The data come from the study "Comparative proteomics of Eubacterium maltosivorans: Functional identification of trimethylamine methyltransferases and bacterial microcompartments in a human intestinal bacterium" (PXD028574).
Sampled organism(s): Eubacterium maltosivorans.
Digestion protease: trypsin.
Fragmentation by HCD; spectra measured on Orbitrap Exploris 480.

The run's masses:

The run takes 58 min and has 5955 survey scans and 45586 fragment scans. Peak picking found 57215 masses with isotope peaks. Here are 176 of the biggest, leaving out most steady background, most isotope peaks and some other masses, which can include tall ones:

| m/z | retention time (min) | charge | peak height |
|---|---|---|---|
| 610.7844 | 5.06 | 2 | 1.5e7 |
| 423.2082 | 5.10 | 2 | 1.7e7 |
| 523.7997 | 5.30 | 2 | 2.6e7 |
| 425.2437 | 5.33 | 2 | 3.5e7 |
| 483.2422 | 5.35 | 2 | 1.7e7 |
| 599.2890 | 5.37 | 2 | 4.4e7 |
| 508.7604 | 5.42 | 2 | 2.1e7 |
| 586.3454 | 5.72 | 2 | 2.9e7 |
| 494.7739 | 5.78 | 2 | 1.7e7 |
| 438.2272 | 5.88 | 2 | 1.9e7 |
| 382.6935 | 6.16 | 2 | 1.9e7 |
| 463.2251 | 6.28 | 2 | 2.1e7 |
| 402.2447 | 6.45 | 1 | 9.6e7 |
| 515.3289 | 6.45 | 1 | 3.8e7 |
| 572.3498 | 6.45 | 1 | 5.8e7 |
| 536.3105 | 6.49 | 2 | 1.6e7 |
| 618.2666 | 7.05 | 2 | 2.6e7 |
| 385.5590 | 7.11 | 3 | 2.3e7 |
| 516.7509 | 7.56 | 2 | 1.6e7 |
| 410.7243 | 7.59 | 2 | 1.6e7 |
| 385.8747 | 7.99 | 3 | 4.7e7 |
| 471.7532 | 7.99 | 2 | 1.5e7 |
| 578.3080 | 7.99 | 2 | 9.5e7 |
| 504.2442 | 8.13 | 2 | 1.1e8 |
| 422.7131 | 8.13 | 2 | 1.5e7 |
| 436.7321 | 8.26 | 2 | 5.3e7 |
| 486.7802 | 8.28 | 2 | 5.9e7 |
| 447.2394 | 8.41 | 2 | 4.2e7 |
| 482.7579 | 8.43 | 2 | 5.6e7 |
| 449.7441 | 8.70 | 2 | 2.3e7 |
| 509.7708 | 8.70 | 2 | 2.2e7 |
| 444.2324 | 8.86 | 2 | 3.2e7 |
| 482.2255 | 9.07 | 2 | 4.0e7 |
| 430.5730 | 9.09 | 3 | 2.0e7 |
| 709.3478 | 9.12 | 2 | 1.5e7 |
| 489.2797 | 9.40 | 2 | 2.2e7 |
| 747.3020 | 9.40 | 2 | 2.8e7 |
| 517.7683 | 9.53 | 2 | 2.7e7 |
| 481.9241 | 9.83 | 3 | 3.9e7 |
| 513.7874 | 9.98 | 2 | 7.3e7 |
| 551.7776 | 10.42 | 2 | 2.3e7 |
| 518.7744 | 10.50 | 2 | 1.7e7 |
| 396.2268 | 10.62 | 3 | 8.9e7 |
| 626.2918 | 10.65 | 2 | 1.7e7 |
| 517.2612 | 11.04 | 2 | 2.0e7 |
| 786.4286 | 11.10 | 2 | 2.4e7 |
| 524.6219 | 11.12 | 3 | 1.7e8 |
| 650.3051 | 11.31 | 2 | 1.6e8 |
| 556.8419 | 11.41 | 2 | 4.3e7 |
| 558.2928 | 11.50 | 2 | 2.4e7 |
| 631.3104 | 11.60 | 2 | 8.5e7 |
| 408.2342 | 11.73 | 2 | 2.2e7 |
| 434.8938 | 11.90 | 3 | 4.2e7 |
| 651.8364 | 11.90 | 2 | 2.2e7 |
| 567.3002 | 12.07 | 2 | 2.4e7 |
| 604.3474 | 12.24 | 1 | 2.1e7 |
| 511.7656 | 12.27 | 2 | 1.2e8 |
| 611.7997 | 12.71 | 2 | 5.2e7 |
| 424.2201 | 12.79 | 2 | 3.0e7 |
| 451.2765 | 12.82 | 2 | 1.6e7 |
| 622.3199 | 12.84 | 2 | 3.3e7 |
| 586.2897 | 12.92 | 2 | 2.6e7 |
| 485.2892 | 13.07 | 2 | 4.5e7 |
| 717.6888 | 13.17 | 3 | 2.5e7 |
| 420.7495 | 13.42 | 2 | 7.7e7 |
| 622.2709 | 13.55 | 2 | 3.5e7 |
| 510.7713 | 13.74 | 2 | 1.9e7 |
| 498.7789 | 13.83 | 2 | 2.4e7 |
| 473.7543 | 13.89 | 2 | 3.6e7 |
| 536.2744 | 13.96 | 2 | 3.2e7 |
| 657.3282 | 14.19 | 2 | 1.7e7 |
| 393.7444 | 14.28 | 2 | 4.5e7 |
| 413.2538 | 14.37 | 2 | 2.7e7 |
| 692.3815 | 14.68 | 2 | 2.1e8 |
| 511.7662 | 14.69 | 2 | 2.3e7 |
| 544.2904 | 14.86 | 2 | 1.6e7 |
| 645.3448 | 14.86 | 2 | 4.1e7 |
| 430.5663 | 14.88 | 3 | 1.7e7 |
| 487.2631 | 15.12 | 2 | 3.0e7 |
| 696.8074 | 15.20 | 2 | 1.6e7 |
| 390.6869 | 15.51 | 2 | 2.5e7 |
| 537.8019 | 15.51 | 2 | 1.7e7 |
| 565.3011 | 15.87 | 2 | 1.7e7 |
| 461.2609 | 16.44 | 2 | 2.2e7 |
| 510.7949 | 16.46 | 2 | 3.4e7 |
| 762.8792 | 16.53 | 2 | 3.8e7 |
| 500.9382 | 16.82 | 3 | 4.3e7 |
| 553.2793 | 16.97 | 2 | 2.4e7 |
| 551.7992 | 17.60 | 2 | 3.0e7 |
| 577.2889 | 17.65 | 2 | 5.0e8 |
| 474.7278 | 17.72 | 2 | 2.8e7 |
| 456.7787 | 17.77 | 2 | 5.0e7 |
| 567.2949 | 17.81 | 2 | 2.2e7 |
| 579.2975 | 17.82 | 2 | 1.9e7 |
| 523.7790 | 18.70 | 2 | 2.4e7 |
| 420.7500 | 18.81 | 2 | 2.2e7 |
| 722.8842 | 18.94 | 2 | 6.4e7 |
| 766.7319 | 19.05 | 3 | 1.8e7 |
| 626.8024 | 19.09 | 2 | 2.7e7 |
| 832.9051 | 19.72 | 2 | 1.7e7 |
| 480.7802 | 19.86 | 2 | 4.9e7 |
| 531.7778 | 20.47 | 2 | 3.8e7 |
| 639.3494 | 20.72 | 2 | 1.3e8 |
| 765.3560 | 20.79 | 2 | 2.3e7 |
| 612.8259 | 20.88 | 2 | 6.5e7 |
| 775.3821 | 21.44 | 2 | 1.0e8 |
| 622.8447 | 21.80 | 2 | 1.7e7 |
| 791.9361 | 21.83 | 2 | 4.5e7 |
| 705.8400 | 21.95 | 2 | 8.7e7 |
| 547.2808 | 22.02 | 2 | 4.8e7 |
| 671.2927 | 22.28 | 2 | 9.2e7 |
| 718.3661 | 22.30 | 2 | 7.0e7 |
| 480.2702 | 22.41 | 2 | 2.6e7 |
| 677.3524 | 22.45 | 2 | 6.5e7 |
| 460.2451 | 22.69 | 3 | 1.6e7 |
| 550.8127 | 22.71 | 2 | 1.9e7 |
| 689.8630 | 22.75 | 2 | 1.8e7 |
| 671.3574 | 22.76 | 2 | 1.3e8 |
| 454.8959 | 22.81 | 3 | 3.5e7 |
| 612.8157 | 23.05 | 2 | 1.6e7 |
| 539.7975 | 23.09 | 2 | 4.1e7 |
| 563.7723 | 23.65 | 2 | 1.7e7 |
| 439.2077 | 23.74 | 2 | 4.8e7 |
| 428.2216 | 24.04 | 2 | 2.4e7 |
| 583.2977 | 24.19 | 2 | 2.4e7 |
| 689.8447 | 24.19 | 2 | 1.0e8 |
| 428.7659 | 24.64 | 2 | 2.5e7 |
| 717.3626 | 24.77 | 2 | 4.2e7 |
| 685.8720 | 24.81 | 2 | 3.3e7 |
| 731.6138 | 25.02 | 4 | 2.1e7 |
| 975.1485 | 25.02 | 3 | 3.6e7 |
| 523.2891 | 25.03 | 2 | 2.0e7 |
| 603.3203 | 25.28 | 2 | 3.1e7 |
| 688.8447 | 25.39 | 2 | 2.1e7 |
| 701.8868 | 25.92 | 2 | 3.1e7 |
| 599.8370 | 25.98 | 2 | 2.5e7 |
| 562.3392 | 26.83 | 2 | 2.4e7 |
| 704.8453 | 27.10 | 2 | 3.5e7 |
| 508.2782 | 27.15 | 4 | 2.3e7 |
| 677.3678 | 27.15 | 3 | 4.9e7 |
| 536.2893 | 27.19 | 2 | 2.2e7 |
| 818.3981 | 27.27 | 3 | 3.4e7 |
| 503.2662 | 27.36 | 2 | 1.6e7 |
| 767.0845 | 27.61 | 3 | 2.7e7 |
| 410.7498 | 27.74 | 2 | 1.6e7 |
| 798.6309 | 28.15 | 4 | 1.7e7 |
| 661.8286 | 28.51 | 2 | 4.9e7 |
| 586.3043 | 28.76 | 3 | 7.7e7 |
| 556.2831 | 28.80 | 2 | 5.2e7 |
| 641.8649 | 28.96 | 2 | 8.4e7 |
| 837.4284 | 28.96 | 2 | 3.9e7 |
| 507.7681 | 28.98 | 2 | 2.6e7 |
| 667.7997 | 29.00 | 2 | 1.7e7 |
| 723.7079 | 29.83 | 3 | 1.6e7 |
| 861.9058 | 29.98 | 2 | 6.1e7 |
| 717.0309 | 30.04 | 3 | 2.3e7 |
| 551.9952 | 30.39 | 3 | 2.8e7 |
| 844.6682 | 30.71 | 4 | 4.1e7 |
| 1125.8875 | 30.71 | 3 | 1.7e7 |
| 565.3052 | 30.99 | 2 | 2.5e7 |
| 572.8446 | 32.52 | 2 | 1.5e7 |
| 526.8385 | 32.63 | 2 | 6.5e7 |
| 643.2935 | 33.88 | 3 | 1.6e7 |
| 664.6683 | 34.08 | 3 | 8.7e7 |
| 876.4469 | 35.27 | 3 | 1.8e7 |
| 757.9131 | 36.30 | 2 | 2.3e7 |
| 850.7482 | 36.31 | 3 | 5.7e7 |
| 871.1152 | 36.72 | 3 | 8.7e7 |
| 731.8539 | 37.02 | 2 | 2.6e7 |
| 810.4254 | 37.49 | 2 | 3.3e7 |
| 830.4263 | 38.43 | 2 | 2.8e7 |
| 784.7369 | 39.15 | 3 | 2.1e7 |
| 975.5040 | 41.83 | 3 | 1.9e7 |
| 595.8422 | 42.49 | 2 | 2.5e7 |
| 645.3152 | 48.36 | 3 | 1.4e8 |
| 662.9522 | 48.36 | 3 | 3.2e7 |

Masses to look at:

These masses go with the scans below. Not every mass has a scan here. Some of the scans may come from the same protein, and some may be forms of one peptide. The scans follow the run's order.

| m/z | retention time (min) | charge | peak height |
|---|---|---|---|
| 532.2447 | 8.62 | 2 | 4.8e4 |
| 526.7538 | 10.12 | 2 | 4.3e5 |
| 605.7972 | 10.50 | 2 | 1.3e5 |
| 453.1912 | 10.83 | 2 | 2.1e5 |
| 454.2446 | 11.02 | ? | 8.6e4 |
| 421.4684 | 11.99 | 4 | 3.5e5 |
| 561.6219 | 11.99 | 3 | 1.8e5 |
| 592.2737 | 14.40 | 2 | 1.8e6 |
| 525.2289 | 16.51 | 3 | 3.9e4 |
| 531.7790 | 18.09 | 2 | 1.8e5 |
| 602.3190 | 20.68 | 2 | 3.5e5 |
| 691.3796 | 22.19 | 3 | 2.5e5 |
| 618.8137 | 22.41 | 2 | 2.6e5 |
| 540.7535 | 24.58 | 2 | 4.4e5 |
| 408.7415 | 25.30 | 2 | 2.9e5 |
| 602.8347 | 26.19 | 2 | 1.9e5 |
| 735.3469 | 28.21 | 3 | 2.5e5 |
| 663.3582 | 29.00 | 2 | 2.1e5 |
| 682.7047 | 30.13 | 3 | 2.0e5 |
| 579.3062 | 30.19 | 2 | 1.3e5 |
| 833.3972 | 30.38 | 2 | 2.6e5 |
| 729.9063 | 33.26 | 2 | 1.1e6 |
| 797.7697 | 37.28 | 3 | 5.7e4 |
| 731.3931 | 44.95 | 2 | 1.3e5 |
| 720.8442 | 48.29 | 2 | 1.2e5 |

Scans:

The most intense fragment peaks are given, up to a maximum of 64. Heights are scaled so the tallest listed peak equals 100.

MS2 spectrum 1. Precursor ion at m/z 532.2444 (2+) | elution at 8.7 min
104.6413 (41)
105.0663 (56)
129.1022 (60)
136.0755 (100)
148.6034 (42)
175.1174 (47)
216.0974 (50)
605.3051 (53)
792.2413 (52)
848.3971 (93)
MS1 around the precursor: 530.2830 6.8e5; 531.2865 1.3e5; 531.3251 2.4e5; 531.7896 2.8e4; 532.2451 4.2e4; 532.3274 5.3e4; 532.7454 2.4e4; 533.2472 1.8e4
Fragment matches:
175.1174,y1 +R
605.3051,y5
848.3971,y7 +NE
216.0974,b2 +SQ
Proposed peptide: SQNEVEAMR
Reliability: 90%
Runners-up: none

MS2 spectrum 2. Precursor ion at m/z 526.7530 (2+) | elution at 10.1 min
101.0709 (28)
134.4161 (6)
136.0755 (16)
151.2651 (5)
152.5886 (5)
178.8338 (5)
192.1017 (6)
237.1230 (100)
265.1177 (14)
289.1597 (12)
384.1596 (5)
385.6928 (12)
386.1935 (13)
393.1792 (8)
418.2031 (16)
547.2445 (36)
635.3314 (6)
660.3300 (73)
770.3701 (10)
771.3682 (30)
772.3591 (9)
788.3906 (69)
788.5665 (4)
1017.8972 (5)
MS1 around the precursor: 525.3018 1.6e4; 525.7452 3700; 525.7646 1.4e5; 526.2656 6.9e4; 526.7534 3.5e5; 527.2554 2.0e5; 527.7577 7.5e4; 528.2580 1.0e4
Fragment matches:
289.1597,y2 +NR
418.2031,y3 +E
547.2445,y4 +E
660.3300,y5 +L
788.3906,y6 +Q
265.1177,b2 +TY
393.1792,b3 +Q
770.3701,y6-H2O
771.3682,y6-NH3
385.6928,y6-H2O(2+)
237.1230,a2
101.0709,immonium Q
136.0755,immonium Y
Proposed peptide: TYQLEENR
Reliability: 99%
Runners-up: none

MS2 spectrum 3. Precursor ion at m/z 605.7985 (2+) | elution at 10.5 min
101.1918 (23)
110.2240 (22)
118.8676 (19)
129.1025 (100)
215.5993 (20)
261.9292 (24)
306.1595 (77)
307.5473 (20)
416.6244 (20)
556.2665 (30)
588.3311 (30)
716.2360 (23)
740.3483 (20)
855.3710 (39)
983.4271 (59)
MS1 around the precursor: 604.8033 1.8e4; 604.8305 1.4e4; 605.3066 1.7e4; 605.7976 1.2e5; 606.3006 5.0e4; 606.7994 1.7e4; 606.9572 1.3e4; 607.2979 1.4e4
Fragment matches:
306.1595,y2 +MR
740.3483,y6
855.3710,y7 +D
983.4271,y8 +Q
556.2665,y9(2+) +K
Proposed peptide: VKQDYGVDMR
Reliability: 99%
Runners-up: none

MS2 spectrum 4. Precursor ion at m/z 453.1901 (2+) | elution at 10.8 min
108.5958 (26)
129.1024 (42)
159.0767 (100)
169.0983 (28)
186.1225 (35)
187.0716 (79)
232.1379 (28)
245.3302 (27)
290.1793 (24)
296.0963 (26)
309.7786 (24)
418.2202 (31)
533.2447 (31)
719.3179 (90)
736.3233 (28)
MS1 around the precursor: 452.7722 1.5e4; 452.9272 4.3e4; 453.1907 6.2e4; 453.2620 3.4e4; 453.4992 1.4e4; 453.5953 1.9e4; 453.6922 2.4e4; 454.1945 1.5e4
Fragment matches:
232.1379,y2 +GR
418.2202,y3 +W
533.2447,y4 +D
719.3179,y6 +GE
187.0716,b2 +DA
159.0767,a2
Proposed peptide: DAGEDWGR
Reliability: 99%
Runners-up: none

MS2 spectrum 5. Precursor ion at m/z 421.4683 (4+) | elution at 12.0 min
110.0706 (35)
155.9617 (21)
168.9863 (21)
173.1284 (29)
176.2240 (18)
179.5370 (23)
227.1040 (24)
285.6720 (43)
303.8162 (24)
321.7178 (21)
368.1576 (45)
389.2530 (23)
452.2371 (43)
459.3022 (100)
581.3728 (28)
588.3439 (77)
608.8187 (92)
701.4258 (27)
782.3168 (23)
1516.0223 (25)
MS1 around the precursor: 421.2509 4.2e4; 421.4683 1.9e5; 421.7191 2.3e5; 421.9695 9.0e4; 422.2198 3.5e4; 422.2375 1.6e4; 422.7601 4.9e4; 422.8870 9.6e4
Fragment matches:
459.3022,y4
588.3439,y5 +E
701.4258,y6 +I
608.8187,y11(2+)
285.6720,y5-H2O(2+)
173.1284,a2
227.1040,internal-PE
368.1576,internal-TEH
110.0706,immonium H
Proposed peptide: VTEHPEGMTIEGVKR
Reliability: 90%
Runners-up: none

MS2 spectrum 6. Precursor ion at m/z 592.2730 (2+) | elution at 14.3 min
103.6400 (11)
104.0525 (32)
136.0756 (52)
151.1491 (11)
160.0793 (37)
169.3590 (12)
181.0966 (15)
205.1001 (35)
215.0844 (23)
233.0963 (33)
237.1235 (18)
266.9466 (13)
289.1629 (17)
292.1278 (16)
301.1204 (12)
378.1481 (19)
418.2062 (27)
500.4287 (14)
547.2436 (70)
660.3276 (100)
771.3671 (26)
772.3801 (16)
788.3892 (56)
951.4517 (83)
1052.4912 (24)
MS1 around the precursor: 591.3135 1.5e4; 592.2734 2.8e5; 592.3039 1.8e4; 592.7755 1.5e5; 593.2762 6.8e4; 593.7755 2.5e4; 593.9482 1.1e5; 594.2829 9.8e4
Relative to scan 2, the neutral mass is about 131.04 Da heavier. The peaks in common include scan 2's y2, y3, y4, y5 and y6.
Fragment matches:
289.1629,y2 +NR
418.2062,y3 +E
547.2436,y4 +E
660.3276,y5 +L
788.3892,y6 +Q
951.4517,y7 +Y
1052.4912,y8 +T
233.0963,b2 +MT
771.3671,y6-NH3
215.0844,b2-H2O
378.1481,b3-H2O
205.1001,a2
292.1278,internal-YQ
104.0525,immonium M
136.0756,immonium Y
Proposed peptide: MTYQLEENR
Reliability: 99%
Runners-up: none

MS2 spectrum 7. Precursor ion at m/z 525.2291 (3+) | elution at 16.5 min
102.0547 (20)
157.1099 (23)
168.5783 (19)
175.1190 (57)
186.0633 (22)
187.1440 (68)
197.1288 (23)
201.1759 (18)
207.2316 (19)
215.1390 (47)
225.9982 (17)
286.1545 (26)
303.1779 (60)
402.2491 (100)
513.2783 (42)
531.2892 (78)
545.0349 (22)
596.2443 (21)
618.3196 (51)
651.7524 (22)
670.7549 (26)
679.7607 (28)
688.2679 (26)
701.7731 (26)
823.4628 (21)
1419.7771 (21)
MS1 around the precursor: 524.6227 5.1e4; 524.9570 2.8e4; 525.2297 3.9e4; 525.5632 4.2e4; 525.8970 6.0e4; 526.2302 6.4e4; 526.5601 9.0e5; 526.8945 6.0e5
Fragment matches: none made
Proposed peptide: no peptide assigned

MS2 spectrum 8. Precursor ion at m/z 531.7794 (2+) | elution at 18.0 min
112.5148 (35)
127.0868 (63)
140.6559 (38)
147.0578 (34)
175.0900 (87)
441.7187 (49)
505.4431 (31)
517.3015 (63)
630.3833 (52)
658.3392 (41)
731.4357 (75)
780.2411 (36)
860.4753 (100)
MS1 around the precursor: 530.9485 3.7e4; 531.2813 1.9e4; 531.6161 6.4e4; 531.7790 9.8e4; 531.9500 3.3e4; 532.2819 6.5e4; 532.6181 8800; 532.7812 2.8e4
Fragment matches:
517.3015,y5
630.3833,y6 +L
731.4357,y7 +T
860.4753,y8 +E
175.0900,a2
Proposed peptide: AMETLGAEIK
Reliability: 90%
Runners-up: none

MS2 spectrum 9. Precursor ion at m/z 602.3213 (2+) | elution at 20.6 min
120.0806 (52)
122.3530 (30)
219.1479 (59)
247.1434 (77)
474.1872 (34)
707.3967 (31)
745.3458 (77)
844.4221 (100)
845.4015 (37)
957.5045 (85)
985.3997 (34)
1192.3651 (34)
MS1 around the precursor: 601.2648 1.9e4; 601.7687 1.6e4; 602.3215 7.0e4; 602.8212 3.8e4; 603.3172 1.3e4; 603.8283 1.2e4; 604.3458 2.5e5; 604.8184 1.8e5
Fragment matches:
745.3458,y6
844.4221,y7 +V
957.5045,y8 +L
247.1434,b2 +VF
219.1479,a2
120.0806,immonium F
Proposed peptide: VFLVETNPER
Reliability: 90%
Runners-up: none

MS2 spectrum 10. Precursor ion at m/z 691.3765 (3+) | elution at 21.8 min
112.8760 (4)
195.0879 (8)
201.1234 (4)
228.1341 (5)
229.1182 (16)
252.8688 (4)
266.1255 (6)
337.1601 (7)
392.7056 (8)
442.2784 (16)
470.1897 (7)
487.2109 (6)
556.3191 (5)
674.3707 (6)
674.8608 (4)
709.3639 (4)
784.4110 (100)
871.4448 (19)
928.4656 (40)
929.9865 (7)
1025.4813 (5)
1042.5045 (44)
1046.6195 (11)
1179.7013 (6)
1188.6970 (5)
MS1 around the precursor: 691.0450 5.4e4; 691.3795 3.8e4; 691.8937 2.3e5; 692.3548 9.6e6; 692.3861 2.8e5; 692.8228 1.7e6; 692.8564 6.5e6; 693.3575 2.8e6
Fragment matches:
709.3639,y11(2+)
929.9865,y15(2+)
556.3191,b5
784.4110,b7 +VE
Proposed peptide: NVTQIVEDFDRLPRIEK
Reliability: 90%
Runners-up: none
Likely co-fragmented peptide: GHAAPVLYATLAAK [z=2] - b2 195.0879, b3 266.1255, b4 337.1601, y10 1046.6195, y12 1188.6970

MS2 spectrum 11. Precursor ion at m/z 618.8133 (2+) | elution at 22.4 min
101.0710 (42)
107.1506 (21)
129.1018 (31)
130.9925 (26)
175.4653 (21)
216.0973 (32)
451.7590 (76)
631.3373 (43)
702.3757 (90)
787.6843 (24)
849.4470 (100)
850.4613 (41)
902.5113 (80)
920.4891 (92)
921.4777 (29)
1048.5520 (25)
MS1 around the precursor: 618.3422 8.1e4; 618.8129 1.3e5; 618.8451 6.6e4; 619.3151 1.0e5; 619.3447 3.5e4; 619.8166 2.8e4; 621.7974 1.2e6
Fragment matches:
631.3373,y5
702.3757,y6 +A
849.4470,y7 +F
920.4891,y8 +A
1048.5520,y9 +Q
216.0973,internal-SQ
101.0710,immonium Q
Proposed peptide: TSQAFAEDLVR
Reliability: 99%
Runners-up: none

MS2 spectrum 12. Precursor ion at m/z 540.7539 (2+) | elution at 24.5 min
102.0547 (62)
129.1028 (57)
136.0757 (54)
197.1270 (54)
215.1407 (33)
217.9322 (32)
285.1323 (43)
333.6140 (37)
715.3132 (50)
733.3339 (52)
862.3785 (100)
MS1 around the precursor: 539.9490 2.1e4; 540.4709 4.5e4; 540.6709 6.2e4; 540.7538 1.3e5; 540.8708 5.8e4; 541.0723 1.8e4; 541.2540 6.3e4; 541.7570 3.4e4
Fragment matches:
285.1323,b2 +FH
733.3339,b6
862.3785,b7 +E
715.3132,b6-H2O
102.0547,immonium E
Proposed peptide: FHFETAELS
Reliability: 90%
Runners-up: none

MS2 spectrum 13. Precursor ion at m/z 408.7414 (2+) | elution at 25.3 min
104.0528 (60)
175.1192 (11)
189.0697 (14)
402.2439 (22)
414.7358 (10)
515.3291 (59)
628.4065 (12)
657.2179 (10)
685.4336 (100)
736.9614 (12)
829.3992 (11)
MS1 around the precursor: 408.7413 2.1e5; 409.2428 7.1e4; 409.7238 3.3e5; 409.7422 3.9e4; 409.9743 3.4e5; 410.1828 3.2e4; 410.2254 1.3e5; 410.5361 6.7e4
Fragment matches:
175.1192,y1 +R
402.2439,y3 +NL
515.3291,y4 +L
628.4065,y5 +I
685.4336,y6 +G
189.0697,b2 +MG
104.0528,immonium M
Proposed peptide: MGILNLR
Reliability: 99%
Runners-up: none

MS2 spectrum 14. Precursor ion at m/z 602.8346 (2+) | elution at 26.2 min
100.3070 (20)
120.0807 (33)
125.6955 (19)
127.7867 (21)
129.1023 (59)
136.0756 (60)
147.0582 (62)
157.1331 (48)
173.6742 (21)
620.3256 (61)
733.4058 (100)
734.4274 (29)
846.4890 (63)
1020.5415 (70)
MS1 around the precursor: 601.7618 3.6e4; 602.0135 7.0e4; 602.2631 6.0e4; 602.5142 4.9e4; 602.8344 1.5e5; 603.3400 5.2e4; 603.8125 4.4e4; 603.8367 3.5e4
Fragment matches:
620.3256,y6
733.4058,y7 +I
846.4890,y8 +I
Proposed peptide: SRDIITTVSGR
Reliability: 90%
Runners-up: none

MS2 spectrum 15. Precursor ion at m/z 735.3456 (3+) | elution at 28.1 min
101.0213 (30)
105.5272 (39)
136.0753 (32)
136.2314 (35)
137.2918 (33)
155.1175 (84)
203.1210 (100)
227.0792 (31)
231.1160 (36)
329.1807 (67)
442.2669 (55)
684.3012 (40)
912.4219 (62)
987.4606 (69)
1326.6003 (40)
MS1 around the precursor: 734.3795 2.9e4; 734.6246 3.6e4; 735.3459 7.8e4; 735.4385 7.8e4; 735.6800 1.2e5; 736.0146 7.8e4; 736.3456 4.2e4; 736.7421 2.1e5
Fragment matches:
684.3012,y5
987.4606,y16(2+)
231.1160,b2 +VM
329.1807,y3-H2O
203.1210,a2
136.0753,immonium Y
Proposed peptide: VMYENIKEDAVDLC(+71.04)YEAK
Reliability: 40%
Runners-up: something unlisted 60%

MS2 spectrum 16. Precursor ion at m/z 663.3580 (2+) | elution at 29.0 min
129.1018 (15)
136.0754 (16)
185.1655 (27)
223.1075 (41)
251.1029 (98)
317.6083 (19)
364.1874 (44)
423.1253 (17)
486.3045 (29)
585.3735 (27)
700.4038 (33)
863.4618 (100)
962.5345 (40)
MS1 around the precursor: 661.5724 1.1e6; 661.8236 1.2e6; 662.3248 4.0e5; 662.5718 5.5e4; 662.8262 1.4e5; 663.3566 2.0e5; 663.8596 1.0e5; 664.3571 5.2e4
Fragment matches:
486.3045,y4
585.3735,y5 +V
700.4038,y6 +D
863.4618,y7 +Y
962.5345,y8 +V
251.1029,b2 +SY
364.1874,b3 +L
223.1075,a2
136.0754,immonium Y
Proposed peptide: SYLVYDVPLTR
Reliability: 99%
Runners-up: none

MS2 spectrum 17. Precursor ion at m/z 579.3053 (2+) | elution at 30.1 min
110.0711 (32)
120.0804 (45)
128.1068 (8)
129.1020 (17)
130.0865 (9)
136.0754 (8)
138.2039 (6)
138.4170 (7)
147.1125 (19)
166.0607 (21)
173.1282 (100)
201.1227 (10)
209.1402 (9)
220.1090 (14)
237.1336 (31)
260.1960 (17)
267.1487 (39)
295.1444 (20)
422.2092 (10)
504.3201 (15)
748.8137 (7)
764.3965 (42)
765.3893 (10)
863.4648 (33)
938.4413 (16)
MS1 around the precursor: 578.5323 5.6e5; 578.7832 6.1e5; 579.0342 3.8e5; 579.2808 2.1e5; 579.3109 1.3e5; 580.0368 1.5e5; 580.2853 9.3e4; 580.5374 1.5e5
Fragment matches:
147.1125,y1 +K
422.2092,y4 +SGM
764.3965,y8
863.4648,y9 +V
295.1444,b2 +FF
129.1020,y1-H2O
130.0865,y1-NH3
267.1487,a2
120.0804,immonium F
Proposed peptide: FFVSALASGMK
Reliability: 90%
Runners-up: none

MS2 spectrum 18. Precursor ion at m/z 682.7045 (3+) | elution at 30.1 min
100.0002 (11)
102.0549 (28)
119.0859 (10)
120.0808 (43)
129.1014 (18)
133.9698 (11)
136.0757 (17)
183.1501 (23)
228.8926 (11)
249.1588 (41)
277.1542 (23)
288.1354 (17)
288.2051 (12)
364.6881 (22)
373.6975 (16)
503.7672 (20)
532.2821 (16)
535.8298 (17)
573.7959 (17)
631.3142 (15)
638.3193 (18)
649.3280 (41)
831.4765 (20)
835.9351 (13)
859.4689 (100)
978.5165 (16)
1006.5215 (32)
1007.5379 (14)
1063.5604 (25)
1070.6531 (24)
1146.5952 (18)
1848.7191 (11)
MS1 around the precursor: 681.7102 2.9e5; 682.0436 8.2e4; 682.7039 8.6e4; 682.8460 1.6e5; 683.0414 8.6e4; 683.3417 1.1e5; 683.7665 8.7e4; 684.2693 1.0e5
Fragment matches: none made
Proposed peptide: unknown

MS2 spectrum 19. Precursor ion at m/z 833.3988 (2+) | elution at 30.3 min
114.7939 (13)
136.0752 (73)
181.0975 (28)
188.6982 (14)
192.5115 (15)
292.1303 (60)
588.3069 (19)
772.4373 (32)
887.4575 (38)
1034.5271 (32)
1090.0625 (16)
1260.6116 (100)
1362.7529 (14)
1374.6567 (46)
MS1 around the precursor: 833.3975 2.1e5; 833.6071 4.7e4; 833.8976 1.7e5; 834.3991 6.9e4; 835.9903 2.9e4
Fragment matches:
588.3069,y5
772.4373,y7 +AL
887.4575,y8 +D
1034.5271,y9 +F
1260.6116,y11 +PE
1374.6567,y12 +N
292.1303,b2 +YQ
136.0752,immonium Y
Proposed peptide: YQNPEFDALLNEGR
Reliability: 90%
Runners-up: none

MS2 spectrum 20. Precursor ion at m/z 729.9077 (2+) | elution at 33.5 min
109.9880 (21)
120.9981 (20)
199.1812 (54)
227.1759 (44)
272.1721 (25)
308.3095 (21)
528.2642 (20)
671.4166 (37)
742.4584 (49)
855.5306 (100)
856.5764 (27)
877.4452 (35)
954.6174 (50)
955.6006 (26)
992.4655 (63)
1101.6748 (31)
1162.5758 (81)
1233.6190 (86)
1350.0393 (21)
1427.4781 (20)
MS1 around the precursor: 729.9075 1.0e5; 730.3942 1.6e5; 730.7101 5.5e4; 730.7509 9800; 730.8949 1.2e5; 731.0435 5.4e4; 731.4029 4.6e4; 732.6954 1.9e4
Fragment matches:
671.4166,y6
742.4584,y7 +A
855.5306,y8 +L
954.6174,y9 +V
1101.6748,y10 +F
Proposed peptide: GDGQFVLAGNILVR
Reliability: 90%
Runners-up: none

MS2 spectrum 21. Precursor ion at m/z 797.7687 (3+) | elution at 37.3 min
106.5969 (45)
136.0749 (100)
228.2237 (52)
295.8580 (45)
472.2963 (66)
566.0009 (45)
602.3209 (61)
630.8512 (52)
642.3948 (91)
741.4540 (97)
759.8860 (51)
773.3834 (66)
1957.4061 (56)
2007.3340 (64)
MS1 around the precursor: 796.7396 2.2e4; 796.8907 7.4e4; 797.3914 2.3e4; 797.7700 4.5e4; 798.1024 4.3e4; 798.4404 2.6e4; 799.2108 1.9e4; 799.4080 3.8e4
Fragment matches:
472.2963,y4
642.3948,y6 +GL
741.4540,y7 +V
136.0749,immonium Y
Proposed peptide: GALLVEKIDGDYYNVVGLPISR
Reliability: 60%
Runners-up: something unlisted 40%

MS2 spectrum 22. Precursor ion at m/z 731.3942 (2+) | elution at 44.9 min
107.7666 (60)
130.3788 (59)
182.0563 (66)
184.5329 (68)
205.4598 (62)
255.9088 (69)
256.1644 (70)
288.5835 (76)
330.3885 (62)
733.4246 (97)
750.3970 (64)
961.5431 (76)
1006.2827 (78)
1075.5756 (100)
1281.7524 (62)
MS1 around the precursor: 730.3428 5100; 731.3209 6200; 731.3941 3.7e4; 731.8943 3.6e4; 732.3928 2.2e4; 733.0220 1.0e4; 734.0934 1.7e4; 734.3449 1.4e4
Fragment matches:
733.4246,y7
961.5431,y9 +EV
1075.5756,y10 +N
256.1644,b3 +LAA
Proposed peptide: LAAMNEVLTMLGAK
Reliability: 90%
Runners-up: none

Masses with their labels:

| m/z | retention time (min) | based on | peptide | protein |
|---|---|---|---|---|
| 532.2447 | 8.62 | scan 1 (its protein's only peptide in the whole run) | SQNEVEAMR | map (rests on one peptide) |
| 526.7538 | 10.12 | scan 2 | TYQLEENR | N-acetyltransferase (A0A4P9C797) |
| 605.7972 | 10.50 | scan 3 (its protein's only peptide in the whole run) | VKQDYGVDMR | murB (rests on one peptide) |
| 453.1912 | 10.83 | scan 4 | DAGEDWGR | ABC transporter substrate-binding protein (A0A4P9C9G0) |
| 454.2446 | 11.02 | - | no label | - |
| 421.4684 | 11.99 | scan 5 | VTEHPEGMTIEGVKR | aroA |
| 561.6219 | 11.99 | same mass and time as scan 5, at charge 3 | VTEHPEGMTIEGVKR | aroA |
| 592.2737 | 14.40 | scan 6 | MTYQLEENR | N-acetyltransferase (A0A4P9C797) |
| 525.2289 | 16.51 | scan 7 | no label | - |
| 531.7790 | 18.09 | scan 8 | AMETLGAEIK | aroA |
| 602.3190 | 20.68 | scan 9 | VFLVETNPER | Alcohol dehydrogenase (A0A4P9C3S3) |
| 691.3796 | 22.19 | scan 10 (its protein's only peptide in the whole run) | NVTQIVEDFDRLPRIEK | 2-hydroxyglutaryl-CoA dehydratase (A0A4P9C6Y8) (rests on one peptide) |
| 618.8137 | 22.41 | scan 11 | TSQAFAEDLVR | Aminotransferase (A0A4P9C9D1) |
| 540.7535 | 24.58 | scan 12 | FHFETAELS | ABC transporter substrate-binding protein (A0A4P9C9G0) |
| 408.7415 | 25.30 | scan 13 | MGILNLR | Alcohol dehydrogenase (A0A4P9C3S3) |
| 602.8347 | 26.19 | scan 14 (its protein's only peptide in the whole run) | SRDIITTVSGR | Lipoprotein (A0A4P9C7D5) (rests on one peptide) |
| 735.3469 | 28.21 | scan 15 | VMYENIKEDAVDLC(+71.04)YEAK (only a guess) | DUF1490 domain-containing protein (A0A4P9C696), if the peptide is right |
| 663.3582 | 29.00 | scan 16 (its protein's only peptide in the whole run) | SYLVYDVPLTR | hisB (rests on one peptide) |
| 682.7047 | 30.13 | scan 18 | no label | - |
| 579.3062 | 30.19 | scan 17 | FFVSALASGMK | DUF1490 domain-containing protein (A0A4P9C696) |
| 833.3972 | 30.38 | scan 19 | YQNPEFDALLNEGR | ABC transporter substrate-binding protein (A0A4P9C9G0) |
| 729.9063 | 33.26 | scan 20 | GDGQFVLAGNILVR | rpmA |
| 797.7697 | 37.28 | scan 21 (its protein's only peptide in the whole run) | GALLVEKIDGDYYNVVGLPISR (uncertain) | dTTP/UTP pyrophosphatase (A0A4P9CAM0), if the peptide is right (rests on one peptide) |
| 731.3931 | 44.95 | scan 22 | LAAMNEVLTMLGAK | aroA |
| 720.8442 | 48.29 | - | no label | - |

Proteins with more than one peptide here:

- Scans 2 and 6: 2 peptides of N-acetyltransferase (CPZ25_003775, A0A4P9C797). These scans cover residues 1-9 of its 90 residues.
- Scans 4, 12 and 19: 3 peptides of ABC transporter substrate-binding protein (CPZ25_008150, A0A4P9C9G0). These scans cover residues 194-201, 452-465 and 518-526 of its 526 residues.
- Scans 5, 8 and 22: 3 peptides of 3-phosphoshikimate 1-carboxyvinyltransferase (aroA, A0A4P9CBH4). These scans cover residues 55-64 and 343-371 of its 433 residues.
- Scans 9 and 13: 2 peptides of Alcohol dehydrogenase (CPZ25_001450, A0A4P9C3S3). These scans cover residues 178-184 and 194-203 of its 345 residues.